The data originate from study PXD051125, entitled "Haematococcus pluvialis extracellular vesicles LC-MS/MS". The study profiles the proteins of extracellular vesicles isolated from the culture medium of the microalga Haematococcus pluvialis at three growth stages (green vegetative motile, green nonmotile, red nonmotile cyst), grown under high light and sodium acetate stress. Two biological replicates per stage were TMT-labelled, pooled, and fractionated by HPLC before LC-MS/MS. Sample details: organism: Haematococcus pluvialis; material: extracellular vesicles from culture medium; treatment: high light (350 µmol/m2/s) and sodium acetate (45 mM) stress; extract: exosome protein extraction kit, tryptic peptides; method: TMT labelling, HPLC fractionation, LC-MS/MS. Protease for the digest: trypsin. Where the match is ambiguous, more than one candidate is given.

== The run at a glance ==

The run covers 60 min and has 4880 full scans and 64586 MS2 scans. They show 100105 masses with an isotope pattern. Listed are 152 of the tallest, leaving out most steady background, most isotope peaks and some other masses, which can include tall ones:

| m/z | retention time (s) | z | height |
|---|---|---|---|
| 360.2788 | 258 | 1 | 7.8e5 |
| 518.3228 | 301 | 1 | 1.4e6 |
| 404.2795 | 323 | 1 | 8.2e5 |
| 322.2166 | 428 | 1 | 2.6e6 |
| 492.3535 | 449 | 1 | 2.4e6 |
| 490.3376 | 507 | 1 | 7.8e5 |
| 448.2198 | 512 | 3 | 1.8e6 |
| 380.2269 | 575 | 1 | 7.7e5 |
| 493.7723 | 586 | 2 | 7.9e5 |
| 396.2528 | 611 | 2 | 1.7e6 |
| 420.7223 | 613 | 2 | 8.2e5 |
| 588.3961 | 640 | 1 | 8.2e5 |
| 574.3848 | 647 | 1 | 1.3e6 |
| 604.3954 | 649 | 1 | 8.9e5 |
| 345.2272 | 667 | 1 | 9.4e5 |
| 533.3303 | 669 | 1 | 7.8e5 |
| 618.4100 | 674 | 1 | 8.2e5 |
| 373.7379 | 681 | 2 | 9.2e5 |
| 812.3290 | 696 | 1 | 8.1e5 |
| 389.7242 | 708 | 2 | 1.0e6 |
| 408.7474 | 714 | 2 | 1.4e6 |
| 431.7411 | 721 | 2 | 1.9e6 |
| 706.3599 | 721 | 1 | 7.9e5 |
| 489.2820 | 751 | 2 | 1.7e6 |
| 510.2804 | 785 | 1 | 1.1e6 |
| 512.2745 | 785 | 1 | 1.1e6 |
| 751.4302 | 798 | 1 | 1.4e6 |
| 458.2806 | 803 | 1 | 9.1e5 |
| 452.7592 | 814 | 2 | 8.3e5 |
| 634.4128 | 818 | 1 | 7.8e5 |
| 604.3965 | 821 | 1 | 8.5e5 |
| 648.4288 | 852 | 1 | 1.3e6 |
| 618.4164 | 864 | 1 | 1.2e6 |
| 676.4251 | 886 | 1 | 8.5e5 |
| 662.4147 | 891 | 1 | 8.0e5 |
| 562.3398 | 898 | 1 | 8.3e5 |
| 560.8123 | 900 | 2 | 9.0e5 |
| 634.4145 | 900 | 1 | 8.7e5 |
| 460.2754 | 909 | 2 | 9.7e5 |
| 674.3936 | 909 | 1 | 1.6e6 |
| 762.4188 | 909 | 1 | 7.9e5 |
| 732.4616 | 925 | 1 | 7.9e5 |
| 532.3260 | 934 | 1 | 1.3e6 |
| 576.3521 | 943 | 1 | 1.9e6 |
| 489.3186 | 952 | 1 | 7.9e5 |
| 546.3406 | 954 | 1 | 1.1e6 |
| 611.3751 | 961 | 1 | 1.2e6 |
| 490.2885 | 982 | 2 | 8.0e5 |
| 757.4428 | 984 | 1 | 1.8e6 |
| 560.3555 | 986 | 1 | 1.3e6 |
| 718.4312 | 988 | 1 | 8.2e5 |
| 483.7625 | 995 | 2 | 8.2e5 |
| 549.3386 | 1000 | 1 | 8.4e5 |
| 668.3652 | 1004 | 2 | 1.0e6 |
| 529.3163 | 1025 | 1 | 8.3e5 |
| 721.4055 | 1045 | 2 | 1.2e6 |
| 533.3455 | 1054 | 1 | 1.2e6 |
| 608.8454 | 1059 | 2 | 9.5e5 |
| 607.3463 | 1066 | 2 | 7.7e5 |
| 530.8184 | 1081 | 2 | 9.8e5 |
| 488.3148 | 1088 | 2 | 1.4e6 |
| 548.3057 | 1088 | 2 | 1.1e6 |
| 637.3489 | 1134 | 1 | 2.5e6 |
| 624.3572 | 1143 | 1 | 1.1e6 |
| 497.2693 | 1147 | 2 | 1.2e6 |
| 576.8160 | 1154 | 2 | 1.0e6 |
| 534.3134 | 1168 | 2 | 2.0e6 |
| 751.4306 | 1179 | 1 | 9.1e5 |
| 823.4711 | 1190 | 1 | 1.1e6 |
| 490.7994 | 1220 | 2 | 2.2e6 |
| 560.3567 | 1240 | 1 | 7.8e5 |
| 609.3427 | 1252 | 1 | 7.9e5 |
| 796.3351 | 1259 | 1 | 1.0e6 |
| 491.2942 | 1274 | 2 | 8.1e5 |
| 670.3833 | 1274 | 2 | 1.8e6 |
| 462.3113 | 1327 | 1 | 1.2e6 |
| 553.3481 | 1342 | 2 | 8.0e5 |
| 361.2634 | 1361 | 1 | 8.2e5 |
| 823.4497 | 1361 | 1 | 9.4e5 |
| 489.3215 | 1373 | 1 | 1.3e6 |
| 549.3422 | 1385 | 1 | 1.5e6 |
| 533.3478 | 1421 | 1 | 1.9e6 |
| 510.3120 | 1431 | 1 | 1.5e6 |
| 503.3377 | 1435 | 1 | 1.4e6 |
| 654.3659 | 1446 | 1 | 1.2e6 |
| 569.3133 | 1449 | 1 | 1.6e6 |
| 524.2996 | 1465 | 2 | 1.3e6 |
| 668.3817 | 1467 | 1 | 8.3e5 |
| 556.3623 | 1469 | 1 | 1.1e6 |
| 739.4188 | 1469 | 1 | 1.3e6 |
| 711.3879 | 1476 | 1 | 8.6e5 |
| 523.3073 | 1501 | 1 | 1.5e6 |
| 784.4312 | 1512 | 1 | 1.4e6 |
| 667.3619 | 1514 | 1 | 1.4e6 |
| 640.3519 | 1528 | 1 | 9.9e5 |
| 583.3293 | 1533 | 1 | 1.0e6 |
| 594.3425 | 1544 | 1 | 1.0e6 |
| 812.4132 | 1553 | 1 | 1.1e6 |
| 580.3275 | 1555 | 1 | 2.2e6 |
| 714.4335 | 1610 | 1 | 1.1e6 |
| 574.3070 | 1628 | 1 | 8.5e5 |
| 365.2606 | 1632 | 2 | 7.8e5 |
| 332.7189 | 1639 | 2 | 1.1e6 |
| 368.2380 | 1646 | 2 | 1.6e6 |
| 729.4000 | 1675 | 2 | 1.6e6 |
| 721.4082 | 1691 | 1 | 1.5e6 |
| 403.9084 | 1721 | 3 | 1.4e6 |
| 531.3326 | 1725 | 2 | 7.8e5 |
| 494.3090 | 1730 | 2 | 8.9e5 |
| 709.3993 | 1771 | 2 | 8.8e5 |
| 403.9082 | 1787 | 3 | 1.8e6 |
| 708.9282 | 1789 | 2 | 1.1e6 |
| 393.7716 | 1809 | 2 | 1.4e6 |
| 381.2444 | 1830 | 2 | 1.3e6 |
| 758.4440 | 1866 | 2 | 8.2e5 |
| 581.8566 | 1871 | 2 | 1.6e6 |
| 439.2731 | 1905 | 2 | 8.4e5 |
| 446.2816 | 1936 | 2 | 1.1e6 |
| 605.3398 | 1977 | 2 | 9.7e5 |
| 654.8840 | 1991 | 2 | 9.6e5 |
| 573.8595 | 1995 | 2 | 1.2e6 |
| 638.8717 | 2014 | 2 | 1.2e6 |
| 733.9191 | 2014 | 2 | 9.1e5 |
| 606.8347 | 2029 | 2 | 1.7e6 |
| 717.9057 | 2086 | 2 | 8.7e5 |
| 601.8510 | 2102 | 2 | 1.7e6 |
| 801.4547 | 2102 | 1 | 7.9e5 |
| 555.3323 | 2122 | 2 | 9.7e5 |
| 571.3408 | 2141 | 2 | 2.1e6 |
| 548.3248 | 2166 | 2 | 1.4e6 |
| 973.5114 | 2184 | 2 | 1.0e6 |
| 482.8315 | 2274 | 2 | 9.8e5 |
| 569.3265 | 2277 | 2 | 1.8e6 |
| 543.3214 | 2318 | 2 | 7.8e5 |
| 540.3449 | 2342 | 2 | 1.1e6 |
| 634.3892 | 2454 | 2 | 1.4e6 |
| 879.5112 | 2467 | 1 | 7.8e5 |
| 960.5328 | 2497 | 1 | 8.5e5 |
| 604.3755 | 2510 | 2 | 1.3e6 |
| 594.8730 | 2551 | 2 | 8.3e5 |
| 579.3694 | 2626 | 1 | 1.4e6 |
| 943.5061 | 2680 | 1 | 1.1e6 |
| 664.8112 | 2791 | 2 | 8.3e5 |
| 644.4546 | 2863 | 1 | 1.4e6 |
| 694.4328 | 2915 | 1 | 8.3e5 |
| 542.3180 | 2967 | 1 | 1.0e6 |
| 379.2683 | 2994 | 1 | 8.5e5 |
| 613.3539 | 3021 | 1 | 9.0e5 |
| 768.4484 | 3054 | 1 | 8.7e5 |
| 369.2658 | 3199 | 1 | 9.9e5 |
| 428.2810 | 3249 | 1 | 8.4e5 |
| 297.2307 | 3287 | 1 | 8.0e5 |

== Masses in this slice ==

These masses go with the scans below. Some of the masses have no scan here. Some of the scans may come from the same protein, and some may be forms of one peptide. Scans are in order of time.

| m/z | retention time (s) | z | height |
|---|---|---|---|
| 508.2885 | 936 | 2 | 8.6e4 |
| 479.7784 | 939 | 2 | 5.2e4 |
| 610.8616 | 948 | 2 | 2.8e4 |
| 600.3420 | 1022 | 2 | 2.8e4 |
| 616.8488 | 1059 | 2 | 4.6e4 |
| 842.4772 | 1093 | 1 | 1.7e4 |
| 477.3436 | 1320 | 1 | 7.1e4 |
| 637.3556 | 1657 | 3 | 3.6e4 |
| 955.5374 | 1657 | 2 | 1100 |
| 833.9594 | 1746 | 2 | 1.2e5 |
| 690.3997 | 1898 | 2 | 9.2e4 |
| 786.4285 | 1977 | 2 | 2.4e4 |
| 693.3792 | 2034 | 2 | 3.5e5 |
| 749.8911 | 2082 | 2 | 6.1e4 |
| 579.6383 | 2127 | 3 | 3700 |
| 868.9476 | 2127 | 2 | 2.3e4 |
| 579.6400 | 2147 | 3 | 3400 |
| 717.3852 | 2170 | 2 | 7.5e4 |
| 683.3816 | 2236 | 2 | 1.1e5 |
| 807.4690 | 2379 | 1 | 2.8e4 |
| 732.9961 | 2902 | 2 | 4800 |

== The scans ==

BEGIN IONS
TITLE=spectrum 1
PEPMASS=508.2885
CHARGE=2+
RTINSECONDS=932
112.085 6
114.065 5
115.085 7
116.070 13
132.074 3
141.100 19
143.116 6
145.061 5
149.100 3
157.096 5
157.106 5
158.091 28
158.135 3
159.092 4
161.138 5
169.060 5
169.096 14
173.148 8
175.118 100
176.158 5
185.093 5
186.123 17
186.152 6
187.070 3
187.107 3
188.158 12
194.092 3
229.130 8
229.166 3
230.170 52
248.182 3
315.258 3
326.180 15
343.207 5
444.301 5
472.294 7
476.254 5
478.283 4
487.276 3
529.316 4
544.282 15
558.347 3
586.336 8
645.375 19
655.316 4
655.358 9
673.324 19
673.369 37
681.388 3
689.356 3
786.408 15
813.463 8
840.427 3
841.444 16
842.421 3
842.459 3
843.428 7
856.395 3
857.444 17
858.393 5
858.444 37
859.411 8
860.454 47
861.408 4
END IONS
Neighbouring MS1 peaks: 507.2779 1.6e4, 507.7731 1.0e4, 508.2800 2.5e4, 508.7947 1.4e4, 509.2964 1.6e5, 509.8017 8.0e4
Peptide call: (+229.16)-LEGGSPAR
Match probability: 0.99
Annotation: 112.09 (R-NH3 immonium), 157.11 (y1-H2O), 158.09 (y1-NH3), 175.12 (y1), 229.13 (y2-NH3), 230.17 (tag ion), 315.26 (a1), 326.18 (y3-NH3), 343.21 (y3), 444.30 (a2), 472.29 (b2), 529.32 (b3), 544.28 (y6), 558.35 (a4), 586.34 (b4), 645.38 (a5), 655.32 (y7-H2O), 655.36 (b5-H2O), 673.32 (y7), 673.37 (b5)

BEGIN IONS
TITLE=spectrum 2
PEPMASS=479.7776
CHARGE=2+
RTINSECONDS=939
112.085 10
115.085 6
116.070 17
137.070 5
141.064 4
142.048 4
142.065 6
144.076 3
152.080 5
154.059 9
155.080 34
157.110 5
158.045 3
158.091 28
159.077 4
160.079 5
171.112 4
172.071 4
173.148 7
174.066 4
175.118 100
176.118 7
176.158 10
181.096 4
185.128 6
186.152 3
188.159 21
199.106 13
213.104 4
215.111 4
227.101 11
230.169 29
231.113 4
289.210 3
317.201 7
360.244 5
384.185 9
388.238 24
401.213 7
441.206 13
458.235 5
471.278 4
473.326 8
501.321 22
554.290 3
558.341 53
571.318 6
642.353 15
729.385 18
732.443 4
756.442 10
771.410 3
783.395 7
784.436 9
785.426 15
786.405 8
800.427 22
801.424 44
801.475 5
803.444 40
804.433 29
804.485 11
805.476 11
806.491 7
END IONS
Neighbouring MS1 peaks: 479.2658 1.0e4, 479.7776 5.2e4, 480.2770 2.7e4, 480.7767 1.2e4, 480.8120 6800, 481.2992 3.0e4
Peptide call: (+229.16)-SALGPER
Match probability: 0.98
Annotation: 112.09 (R-NH3 immonium), 158.09 (y1-NH3), 175.12 (y1), 230.17 (tag ion), 317.20 (b1), 360.24 (a2), 384.19 (y3-NH3), 388.24 (b2), 401.21 (y3), 441.21 (y4-NH3), 458.24 (y4), 473.33 (a3), 501.32 (b3), 554.29 (y5-NH3), 558.34 (b4), 571.32 (y5), 642.35 (y6), 756.44 (a6), 784.44 (b6)

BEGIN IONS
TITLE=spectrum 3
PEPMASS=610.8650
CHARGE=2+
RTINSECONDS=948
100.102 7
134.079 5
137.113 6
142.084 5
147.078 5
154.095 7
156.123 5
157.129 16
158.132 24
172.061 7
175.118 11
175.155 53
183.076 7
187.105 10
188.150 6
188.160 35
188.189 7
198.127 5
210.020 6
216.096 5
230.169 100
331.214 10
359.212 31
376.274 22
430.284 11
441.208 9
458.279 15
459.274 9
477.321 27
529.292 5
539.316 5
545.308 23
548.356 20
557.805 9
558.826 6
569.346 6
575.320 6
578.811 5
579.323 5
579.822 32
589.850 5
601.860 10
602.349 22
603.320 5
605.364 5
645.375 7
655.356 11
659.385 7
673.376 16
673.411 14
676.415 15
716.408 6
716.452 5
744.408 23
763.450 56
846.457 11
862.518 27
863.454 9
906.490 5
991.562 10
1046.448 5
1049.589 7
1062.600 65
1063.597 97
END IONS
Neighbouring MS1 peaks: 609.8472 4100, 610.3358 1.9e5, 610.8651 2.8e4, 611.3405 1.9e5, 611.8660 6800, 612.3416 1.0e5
Peptide call: (+229.16)-EVSQATK(+229.16)
Match probability: 0.99
Annotation: 230.17 (tag ion), 331.21 (a1), 359.21 (b1), 376.27 (y1), 430.28 (a2), 458.28 (b2), 477.32 (y2), 545.31 (b3), 548.36 (y3), 601.86 (prec-H2O(2+)), 602.35 (prec-NH3(2+)), 645.38 (a4), 655.36 (b4-H2O), 659.39 (y4-NH3), 673.38 (b4), 676.42 (y4), 716.41 (a5), 744.41 (b5), 763.45 (y5), 862.52 (y6)

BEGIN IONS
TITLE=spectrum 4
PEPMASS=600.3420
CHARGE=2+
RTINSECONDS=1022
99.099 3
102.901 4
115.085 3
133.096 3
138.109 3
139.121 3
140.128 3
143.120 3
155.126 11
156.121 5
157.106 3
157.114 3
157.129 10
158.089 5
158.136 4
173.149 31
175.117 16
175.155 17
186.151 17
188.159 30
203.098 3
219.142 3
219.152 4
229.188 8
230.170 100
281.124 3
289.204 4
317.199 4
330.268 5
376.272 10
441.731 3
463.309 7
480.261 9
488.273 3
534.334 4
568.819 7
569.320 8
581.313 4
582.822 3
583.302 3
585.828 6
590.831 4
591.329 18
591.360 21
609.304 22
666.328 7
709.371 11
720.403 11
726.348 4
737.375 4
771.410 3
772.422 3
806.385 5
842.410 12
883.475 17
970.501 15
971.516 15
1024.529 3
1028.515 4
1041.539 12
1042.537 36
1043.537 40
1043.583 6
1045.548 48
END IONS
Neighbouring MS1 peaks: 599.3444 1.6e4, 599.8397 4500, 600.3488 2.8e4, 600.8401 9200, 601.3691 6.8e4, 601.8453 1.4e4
Peptide call: (+229.16)-SYEGASK(+229.16)
Match probability: 0.90
Annotation: 230.17 (tag ion), 289.20 (a1), 317.20 (b1), 376.27 (y1), 463.31 (y2), 480.26 (b2), 534.33 (y3), 581.31 (a3), 591.33 (prec-H2O(2+)), 591.36 (y4), 609.30 (b3), 666.33 (b4), 720.40 (y5), 806.39 (b6-H2O), 883.48 (y6)

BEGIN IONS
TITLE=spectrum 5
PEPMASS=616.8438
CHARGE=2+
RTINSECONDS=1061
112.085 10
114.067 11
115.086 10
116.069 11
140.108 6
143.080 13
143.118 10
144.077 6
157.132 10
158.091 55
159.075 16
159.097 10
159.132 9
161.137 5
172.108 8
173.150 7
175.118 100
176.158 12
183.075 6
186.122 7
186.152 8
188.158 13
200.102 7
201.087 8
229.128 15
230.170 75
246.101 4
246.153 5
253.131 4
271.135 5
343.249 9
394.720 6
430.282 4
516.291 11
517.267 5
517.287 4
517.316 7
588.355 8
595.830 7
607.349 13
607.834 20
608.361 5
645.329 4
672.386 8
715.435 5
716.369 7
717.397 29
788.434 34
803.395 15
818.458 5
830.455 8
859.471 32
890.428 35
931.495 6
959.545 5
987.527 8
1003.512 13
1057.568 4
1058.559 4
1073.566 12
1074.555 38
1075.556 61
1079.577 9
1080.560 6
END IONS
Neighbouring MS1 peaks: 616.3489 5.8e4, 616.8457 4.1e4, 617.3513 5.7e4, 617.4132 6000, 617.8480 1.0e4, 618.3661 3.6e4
Peptide call: (+229.16)-ISSAEAAQAR
Match probability: 0.99
Annotation: 115.09 (int(AA-CO)), 143.08 (int(AA)), 158.09 (y1-NH3), 159.08 (int(SA)), 172.11 (int(AQ-CO)), 175.12 (y1), 183.08 (int(AE-H2O)), 200.10 (int(AQ)), 201.09 (int(AE)), 229.13 (y2-NH3), 230.17 (tag ion), 246.15 (y2), 343.25 (b1), 430.28 (b2), 516.29 (y5), 517.32 (b3), 588.36 (b4), 607.83 (prec-H2O(2+)), 645.33 (y6), 716.37 (y7), 717.40 (b5), 788.43 (b6), 803.40 (y8), 859.47 (b7), 890.43 (y9), 987.53 (b8), 1058.56 (b9)

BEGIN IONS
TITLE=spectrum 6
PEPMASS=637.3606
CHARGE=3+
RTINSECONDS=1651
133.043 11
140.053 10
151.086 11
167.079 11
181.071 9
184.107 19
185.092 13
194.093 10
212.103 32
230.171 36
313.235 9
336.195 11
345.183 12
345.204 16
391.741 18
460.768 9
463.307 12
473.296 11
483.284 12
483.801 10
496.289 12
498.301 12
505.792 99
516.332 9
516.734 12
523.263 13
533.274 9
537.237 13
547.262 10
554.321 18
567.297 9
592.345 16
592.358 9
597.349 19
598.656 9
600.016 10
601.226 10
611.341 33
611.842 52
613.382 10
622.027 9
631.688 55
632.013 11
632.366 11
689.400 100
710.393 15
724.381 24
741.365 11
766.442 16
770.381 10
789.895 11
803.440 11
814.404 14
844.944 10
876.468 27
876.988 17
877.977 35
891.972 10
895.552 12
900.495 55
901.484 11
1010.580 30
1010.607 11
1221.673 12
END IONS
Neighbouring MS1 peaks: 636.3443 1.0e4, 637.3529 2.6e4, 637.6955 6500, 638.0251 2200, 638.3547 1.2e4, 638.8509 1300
Peptide call: (+229.16)-LRPGEIDPNPESK(+229.16)
Match probability: 0.99
Annotation: 184.11 (int(PN-CO)), 212.10 (int(PN)), 230.17 (tag ion), 336.20 (y4-H2O(2+)), 345.20 (y4(2+)), 391.74 (b5(2+)), 463.31 (y2), 505.79 (b7(2+)), 554.32 (b8(2+)), 592.35 (y3), 611.34 (b9(2+)), 631.69 (prec-NH3(3+)), 689.40 (y4), 724.38 (b11(2+)), 803.44 (y5), 895.55 (b6), 900.50 (y6), 1010.58 (b7), 1221.67 (b9)

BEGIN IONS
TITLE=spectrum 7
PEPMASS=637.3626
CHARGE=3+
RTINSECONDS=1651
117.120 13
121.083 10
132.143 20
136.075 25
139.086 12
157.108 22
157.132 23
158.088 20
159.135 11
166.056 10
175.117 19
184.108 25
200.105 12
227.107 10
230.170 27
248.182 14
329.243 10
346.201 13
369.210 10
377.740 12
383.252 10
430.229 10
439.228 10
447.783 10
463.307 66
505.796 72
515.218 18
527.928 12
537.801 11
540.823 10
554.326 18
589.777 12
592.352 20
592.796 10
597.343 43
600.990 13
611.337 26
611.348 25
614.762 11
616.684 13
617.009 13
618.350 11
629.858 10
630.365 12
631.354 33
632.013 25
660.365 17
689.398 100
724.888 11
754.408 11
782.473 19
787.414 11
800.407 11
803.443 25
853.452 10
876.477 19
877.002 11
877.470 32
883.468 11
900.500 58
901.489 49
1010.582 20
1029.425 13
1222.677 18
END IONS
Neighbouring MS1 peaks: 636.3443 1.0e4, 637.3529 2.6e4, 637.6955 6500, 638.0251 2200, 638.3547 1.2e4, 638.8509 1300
Same precursor as scan 6 and at about the same time. Shared peaks include scan 6's b7(2+), b8(2+), b9(2+), y2, y3, y4, y5 and y6.
Peptide call: (+229.16)-LRPGEIDPNPESK(+229.16)
Match probability: 0.99
Annotation: 230.17 (tag ion), 463.31 (y2), 505.80 (b7(2+)), 554.33 (b8(2+)), 592.35 (y3), 611.35 (b9(2+)), 631.35 (prec-H2O(3+)), 689.40 (y4), 782.47 (b5), 803.44 (y5), 883.47 (y6-NH3), 900.50 (y6), 1010.58 (b7)

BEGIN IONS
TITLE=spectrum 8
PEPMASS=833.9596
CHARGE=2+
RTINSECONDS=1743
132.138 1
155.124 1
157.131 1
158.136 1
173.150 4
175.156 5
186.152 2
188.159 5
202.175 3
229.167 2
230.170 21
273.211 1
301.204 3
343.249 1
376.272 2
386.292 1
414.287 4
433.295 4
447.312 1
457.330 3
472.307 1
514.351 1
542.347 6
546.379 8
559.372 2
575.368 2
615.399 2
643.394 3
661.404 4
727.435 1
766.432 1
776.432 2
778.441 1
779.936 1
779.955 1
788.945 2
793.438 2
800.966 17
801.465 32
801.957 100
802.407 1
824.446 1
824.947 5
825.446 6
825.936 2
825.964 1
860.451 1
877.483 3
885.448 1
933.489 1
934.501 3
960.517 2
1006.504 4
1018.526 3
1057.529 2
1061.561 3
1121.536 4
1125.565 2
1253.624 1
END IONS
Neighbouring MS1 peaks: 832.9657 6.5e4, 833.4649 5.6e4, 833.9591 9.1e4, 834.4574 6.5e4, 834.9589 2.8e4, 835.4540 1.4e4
Peptide call: no peptide assigned

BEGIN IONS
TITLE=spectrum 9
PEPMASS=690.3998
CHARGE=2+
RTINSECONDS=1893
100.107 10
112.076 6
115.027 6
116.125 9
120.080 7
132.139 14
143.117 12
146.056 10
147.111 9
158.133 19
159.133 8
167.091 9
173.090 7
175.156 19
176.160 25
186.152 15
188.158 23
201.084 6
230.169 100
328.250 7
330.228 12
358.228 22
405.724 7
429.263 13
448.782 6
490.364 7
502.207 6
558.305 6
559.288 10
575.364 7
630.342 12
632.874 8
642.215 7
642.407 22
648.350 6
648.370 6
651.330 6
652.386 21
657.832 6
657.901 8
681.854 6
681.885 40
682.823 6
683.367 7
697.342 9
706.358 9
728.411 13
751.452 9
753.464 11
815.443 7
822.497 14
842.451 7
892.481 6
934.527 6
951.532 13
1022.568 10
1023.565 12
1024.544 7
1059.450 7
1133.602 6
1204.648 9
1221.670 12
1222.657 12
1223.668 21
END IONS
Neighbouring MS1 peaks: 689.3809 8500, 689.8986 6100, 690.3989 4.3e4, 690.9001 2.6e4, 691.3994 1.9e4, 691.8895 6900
Peptide call: (+229.16)-QAEAVFEK(+229.16)
Match probability: 0.98
Annotation: 120.08 (F immonium), 230.17 (tag ion), 330.23 (a1), 358.23 (b1), 429.26 (b2), 558.31 (b3), 652.39 (y3), 681.89 (prec-NH3(2+)), 728.41 (b5), 751.45 (y4), 822.50 (y5), 951.53 (y6), 1022.57 (y7), 1023.57 (y7 13C)

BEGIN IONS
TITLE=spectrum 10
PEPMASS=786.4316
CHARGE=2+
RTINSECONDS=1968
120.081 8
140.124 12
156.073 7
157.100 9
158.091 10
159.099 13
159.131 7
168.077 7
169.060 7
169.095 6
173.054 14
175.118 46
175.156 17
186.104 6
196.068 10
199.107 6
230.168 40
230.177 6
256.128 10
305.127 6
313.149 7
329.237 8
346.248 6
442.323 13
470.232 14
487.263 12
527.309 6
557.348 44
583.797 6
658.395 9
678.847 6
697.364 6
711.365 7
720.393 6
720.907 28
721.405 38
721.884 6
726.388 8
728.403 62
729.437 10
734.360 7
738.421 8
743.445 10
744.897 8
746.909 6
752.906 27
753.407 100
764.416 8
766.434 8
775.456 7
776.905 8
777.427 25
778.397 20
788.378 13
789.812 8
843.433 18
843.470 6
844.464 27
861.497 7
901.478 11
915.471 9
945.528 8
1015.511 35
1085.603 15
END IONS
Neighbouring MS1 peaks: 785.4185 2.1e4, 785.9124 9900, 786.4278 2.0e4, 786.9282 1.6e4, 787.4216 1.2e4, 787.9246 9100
Peptide call: (+229.16)-VLDTADGALPASGR
Match probability: 0.99
Annotation: 158.09 (y1-NH3), 175.12 (y1), 230.17 (tag ion), 256.13 (int(PAS)), 313.15 (int(PASG)), 329.24 (b1), 442.32 (b2), 470.23 (y5-NH3), 487.26 (y5), 557.35 (b3), 658.40 (b4), 711.37 (y8-NH3), 728.40 (y8), 729.44 (b5), 777.43 (prec-H2O(2+)), 843.43 (y9), 844.46 (b6), 901.48 (b7), 1015.51 (y11), 1085.60 (b9)

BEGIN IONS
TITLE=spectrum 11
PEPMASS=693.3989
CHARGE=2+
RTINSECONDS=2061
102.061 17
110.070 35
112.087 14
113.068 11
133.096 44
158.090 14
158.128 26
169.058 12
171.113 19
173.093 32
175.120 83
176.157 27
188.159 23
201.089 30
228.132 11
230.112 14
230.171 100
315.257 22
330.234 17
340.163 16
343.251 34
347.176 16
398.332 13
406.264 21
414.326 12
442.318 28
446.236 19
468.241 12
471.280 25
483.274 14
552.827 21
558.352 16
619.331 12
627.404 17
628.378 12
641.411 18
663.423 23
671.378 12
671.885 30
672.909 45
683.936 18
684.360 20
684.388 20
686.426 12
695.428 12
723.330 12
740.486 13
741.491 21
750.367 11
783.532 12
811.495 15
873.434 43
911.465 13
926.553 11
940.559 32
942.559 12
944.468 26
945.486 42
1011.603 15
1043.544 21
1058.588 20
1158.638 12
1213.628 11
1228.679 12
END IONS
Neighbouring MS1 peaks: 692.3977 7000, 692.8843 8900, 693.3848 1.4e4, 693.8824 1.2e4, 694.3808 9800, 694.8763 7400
Peptide call: (+229.16)-IVAGGLAEAAER
Match probability: 0.99
Annotation: 112.09 (R-NH3 immonium), 158.09 (y1-NH3), 175.12 (y1), 228.13 (int(VAG)), 230.17 (tag ion), 315.26 (a1), 343.25 (b1), 414.33 (a2), 442.32 (b2), 446.24 (y4), 627.40 (b5), 684.39 (prec-H2O(2+)), 740.49 (b6), 873.43 (y9), 940.56 (b8), 944.47 (y10), 1011.60 (b9), 1043.54 (y11)

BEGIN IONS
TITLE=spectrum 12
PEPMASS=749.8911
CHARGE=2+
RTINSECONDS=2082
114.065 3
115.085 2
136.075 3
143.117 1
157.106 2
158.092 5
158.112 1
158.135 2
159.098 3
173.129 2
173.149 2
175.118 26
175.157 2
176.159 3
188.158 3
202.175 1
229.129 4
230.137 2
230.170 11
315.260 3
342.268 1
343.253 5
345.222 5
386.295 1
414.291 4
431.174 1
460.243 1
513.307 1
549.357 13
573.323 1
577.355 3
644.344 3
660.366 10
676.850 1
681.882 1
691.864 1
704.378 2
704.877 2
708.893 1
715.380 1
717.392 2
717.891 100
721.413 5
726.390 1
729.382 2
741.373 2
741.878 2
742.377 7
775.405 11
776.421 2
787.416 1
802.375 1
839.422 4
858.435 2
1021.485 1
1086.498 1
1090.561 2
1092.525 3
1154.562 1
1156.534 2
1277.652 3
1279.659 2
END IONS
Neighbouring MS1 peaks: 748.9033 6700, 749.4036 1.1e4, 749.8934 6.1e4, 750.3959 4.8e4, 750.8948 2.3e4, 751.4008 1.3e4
Peptide call: (+229.16)-IAYM(+15.99)DSLDVAR
Match probability: 0.99
Annotation: 136.08 (Y immonium), 158.09 (y1-NH3), 175.12 (y1), 229.13 (y2-NH3), 230.17 (tag ion), 315.26 (a1), 343.25 (b1), 345.22 (y3), 386.30 (a2), 414.29 (b2), 431.17 (int(DSLD)), 460.24 (y4), 549.36 (a3), 577.36 (b3), 660.37 (y6), 717.89 (prec-CH4SO(2+)), 741.37 (prec-NH3(2+)), 741.88 (prec-NH3(2+) 13C), 775.41 (y7), 839.42 (b5), 858.44 (y8-CH4SO), 1090.56 (b8-CH4SO), 1092.53 (y10-CH4SO), 1154.56 (b8), 1156.53 (y10)

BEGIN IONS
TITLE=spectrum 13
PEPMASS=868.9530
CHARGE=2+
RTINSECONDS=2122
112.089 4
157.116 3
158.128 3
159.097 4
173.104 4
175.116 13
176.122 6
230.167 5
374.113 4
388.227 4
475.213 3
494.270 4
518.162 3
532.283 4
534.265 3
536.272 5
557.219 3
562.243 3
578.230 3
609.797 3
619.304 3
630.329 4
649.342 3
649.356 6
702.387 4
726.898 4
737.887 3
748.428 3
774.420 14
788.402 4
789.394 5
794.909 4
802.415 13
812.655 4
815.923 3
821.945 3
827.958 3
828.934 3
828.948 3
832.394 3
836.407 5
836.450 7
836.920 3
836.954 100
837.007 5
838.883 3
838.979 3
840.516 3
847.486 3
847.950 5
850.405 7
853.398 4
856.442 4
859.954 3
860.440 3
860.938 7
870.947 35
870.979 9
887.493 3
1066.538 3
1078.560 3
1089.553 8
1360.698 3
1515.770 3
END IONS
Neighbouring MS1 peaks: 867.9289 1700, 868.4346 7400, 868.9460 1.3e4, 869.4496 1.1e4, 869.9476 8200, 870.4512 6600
Peptide call: (+229.16)-SNTELLSDM(+15.99)LVNR
Match probability: 0.99
Annotation: 175.12 (y1), 230.17 (tag ion), 388.23 (y3), 532.28 (b3), 774.42 (b5), 832.39 (y7-H2O), 836.95 (prec-CH4SO(2+)), 850.41 (y7), 859.95 (prec-H2O(2+)), 860.44 (prec-NH3(2+)), 887.49 (b6), 1089.55 (b8)

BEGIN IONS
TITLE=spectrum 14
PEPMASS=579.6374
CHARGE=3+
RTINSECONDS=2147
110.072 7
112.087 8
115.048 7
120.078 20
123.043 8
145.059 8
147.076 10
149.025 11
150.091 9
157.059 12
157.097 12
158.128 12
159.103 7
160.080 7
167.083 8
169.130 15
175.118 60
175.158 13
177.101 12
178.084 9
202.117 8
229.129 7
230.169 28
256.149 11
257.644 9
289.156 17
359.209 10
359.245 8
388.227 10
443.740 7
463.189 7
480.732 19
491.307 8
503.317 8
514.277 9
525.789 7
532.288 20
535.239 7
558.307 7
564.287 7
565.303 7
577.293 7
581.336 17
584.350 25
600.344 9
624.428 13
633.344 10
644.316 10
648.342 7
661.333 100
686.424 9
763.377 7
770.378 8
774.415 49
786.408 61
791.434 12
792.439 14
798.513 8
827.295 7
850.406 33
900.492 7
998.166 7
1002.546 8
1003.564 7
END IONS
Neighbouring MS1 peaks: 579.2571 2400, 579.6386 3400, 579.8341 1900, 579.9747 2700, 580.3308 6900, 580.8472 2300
Same neutral mass as scan 13, in a different charge state and at about the same time. Shared peaks include scan 13's b3, b5, y1, y3 and y7.
Peptide call: (+229.16)-SNTELLSDM(+15.99)LVNR
Match probability: 0.99
Annotation: 112.09 (R-NH3 immonium), 175.12 (y1), 230.17 (tag ion), 289.16 (y2), 388.23 (y3), 514.28 (b3-H2O), 532.29 (b3), 558.31 (prec-CH4SO(3+)), 584.35 (y5-CH4SO), 644.32 (b4-NH3), 648.34 (y5), 661.33 (b4), 763.38 (y6), 774.42 (b5), 786.41 (y7-CH4SO), 850.41 (y7)

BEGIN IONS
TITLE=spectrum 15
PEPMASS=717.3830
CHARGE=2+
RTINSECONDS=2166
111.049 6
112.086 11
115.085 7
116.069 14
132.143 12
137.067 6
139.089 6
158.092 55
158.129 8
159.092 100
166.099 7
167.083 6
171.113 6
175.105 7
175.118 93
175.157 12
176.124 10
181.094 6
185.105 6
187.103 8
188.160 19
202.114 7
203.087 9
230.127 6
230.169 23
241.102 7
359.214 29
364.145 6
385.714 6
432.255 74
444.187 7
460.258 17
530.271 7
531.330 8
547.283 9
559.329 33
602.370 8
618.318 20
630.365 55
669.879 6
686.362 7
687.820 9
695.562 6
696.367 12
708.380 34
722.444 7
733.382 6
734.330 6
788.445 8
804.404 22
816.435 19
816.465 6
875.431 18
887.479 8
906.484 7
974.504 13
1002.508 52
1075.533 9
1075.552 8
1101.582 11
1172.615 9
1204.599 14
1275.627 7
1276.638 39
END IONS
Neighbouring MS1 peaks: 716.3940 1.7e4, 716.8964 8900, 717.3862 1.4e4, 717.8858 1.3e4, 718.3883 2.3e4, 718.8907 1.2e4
Peptide call: (+229.16)-ETVAWADVASR
Match probability: 0.99
Annotation: 112.09 (R-NH3 immonium), 158.09 (y1-NH3), 159.09 (W immonium), 171.11 (int(VA)), 175.12 (y1), 176.12 (y1 13C), 230.17 (tag ion), 359.21 (b1), 432.26 (y4), 444.19 (int(AWAD)), 460.26 (b2), 531.33 (a3), 547.28 (y5), 559.33 (b3), 602.37 (a4), 618.32 (y6), 630.37 (b4), 708.38 (prec-H2O(2+)), 788.45 (a5), 804.40 (y7), 816.44 (b5), 875.43 (y8), 887.48 (b6), 974.50 (y9), 1002.51 (b7), 1075.55 (y10), 1101.58 (b8), 1172.62 (b9)

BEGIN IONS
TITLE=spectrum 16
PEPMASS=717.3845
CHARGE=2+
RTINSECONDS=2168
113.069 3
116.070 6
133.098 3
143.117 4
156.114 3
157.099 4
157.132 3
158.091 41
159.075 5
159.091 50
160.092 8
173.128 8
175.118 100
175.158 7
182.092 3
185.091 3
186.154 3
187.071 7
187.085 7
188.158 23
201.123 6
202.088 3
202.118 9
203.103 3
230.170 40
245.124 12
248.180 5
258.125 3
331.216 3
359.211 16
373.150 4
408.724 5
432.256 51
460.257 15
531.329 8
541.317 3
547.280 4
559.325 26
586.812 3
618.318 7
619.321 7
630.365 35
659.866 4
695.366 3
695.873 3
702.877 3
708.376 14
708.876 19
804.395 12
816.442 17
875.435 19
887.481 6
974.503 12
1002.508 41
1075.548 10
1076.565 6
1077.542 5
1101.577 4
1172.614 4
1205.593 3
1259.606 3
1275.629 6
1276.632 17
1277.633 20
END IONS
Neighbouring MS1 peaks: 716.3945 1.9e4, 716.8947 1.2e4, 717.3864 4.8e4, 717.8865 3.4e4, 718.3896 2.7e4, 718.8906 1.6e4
Same precursor as scan 15 and at about the same time. The peaks in common include that scan's y1, y4, y5, y6, y7, y8, y9 and y10.
Peptide call: (+229.16)-ETVAWADVASR
Match probability: 0.99
Annotation: 158.09 (y1-NH3), 159.08 (int(AS)), 159.09 (W immonium), 173.13 (int(TV-CO)), 175.12 (y1), 187.07 (int(AD)), 201.12 (int(TV)), 230.17 (tag ion), 245.12 (y2-NH3), 258.13 (int(AW)), 331.22 (a1), 359.21 (b1), 373.15 (int(WAD)), 432.26 (y4), 460.26 (b2), 531.33 (a3), 541.32 (b3-H2O), 547.28 (y5), 559.33 (b3), 618.32 (y6), 630.37 (b4), 708.38 (prec-H2O(2+)), 708.88 (prec-NH3(2+)), 804.40 (y7), 816.44 (b5), 875.44 (y8), 887.48 (b6), 974.50 (y9), 1002.51 (b7), 1075.55 (y10), 1101.58 (b8), 1172.61 (b9)

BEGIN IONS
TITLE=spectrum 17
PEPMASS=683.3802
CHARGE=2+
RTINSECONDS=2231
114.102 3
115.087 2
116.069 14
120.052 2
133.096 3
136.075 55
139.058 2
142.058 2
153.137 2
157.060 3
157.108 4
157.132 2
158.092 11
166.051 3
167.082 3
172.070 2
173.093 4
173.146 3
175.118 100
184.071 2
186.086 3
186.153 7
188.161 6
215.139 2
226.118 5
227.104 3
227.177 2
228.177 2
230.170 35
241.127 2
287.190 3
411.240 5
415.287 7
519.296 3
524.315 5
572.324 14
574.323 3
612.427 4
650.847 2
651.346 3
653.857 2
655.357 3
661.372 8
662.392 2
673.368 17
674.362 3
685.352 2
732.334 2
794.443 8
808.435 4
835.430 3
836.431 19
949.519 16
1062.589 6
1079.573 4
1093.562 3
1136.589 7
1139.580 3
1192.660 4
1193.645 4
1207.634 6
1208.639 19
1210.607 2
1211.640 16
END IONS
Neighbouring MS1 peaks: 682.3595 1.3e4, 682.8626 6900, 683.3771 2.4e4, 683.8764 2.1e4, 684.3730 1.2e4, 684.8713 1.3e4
Peptide call: (+229.16)-GGVETYLIER
Match probability: 0.99
Annotation: 136.08 (Y immonium), 157.11 (y1-H2O), 158.09 (y1-NH3), 175.12 (y1), 230.17 (tag ion), 287.19 (b1), 415.29 (a3), 572.32 (b4), 655.36 (b5-H2O), 673.37 (b5), 674.36 (prec-H2O(2+)), 794.44 (y6), 808.44 (a6), 836.43 (b6), 949.52 (b7), 1062.59 (b8), 1079.57 (y9)

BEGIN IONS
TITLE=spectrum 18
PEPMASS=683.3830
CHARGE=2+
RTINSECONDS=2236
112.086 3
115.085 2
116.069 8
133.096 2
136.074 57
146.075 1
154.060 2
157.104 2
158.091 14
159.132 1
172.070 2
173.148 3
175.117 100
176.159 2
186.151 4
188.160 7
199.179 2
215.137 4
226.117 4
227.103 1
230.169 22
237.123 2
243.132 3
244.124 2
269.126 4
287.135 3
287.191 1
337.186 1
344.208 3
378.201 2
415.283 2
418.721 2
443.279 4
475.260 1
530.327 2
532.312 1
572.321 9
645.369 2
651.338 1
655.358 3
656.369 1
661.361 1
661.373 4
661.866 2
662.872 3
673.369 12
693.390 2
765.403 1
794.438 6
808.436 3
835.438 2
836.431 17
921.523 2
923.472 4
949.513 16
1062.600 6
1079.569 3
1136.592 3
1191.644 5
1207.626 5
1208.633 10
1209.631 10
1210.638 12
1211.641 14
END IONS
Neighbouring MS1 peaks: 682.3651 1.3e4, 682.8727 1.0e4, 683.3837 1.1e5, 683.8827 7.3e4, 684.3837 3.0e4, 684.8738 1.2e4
Same precursor as scan 17 and at about the same time. The peaks in common include that scan's b4, b5, b6, b7, b8, y1, y6 and y9.
Peptide call: (+229.16)-GGVETYLIER
Match probability: 0.99
Annotation: 112.09 (R-NH3 immonium), 136.07 (Y immonium), 158.09 (y1-NH3), 175.12 (y1), 215.14 (int(IE-CO)), 230.17 (tag ion), 243.13 (int(IE)), 287.14 (y2-NH3), 287.19 (b1), 344.21 (b2), 378.20 (int(TYL)), 415.28 (a3), 443.28 (b3), 530.33 (y4), 572.32 (b4), 645.37 (a5), 655.36 (b5-H2O), 673.37 (b5), 693.39 (y5), 794.44 (y6), 808.44 (a6), 836.43 (b6), 921.52 (a7), 923.47 (y7), 949.51 (b7), 1062.60 (b8), 1079.57 (y9), 1191.64 (b9)

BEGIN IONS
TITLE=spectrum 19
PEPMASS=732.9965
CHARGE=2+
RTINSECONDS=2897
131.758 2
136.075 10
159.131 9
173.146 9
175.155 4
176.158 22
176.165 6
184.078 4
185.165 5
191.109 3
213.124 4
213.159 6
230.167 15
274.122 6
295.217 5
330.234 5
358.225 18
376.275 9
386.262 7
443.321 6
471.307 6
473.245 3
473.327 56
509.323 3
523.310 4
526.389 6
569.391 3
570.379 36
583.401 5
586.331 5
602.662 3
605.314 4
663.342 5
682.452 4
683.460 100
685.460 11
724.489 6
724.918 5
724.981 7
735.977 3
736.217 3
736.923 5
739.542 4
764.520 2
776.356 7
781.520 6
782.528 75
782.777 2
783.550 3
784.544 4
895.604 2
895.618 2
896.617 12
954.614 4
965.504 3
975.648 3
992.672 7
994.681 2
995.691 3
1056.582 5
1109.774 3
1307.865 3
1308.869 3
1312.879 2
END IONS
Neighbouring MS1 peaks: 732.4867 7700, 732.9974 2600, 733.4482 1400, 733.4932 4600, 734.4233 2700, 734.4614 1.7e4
Peptide call: (+229.16)-QLVLVPIPK(+229.16)
Match probability: 0.99
Annotation: 185.17 (int(LV-CO)), 213.16 (int(LV)), 230.17 (tag ion), 330.23 (a1), 358.23 (b1), 376.28 (y1), 443.32 (a2), 471.31 (b2), 473.33 (y2), 569.39 (y3-NH3), 570.38 (b3), 683.46 (b4), 724.49 (prec-NH3(2+)), 764.52 (b5-H2O), 782.53 (b5), 895.62 (y6), 975.65 (b7-NH3), 992.67 (b7), 994.68 (y7), 995.69 (y7 13C)

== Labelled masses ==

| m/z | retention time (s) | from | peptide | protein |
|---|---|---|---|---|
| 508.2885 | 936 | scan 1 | (+229.16)-LEGGSPAR | 3-methyl-2-oxobutanoate hydroxymethyltransferase (A0A699YHS7) |
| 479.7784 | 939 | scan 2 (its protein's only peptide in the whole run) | (+229.16)-SALGPER | malate synthase (A0A6A0A3K5) (rests on one peptide) |
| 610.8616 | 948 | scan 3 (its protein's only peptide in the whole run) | (+229.16)-EVSQATK(+229.16) | Cytochrome P450 (A0A6A0A4E4) (rests on one peptide) |
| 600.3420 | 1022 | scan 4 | (+229.16)-SYEGASK(+229.16) | Geranylgeranyl diphosphate reductase (A0A699ZLU8) |
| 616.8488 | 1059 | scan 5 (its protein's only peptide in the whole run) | (+229.16)-ISSAEAAQAR | Uncharacterized protein (A0A699YEB8) (rests on one peptide) |
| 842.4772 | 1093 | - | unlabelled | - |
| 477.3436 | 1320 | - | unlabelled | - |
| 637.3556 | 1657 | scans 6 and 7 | (+229.16)-LRPGEIDPNPESK(+229.16) | Cell division cycle 5-like protein (A0A699Z4J8) |
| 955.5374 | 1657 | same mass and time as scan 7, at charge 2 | (+229.16)-LRPGEIDPNPESK(+229.16) | Cell division cycle 5-like protein (A0A699Z4J8) |
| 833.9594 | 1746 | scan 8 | unlabelled | - |
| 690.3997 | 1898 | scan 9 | (+229.16)-QAEAVFEK(+229.16) | Importin N-terminal domain-containing protein (A0A699ZE92) |
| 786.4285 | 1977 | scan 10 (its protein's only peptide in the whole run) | (+229.16)-VLDTADGALPASGR | A disintegrin and metalloproteinase with thrombospondin motifs 13 (A0A699Z055) (rests on one peptide) |
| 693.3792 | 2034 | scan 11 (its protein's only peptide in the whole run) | (+229.16)-IVAGGLAEAAER | Cyclin N-terminal domain-containing protein (A0A699YGF1) (rests on one peptide) |
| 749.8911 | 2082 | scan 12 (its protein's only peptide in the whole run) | (+229.16)-IAYM(+15.99)DSLDVAR | NmrA domain-containing protein (A0A699Z181) (rests on one peptide) |
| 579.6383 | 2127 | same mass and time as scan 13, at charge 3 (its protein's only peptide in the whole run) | (+229.16)-SNTELLSDM(+15.99)LVNR | GAT domain-containing protein (A0A699ZMQ9) (rests on one peptide) |
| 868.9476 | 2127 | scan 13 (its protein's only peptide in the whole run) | (+229.16)-SNTELLSDM(+15.99)LVNR | GAT domain-containing protein (A0A699ZMQ9) (rests on one peptide) |
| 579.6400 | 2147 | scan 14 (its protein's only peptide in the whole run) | (+229.16)-SNTELLSDM(+15.99)LVNR | GAT domain-containing protein (A0A699ZMQ9) (rests on one peptide) |
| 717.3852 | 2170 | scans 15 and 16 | (+229.16)-ETVAWADVASR | Proline--tRNA ligase (A0A699Z7G8) |
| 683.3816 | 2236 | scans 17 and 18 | (+229.16)-GGVETYLIER | Geranylgeranyl diphosphate reductase (A0A699ZLU8) |
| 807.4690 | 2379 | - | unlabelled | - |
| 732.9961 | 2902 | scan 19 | (+229.16)-QLVLVPIPK(+229.16) | Proline--tRNA ligase (A0A699Z7G8) |

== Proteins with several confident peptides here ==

- Scans 4, 17 and 18: 2 peptides of Geranylgeranyl diphosphate reductase (HaLaN_20563, A0A699ZLU8, Haematococcus lacustris). These scans cover residues 98-107 and 209-215 of its 244 residues.
- Scans 15, 16 and 19: 2 peptides of Proline--tRNA ligase (HaLaN_10910, A0A699Z7G8, Haematococcus lacustris). These scans cover residues 364-372 and 450-460 of its 496 residues.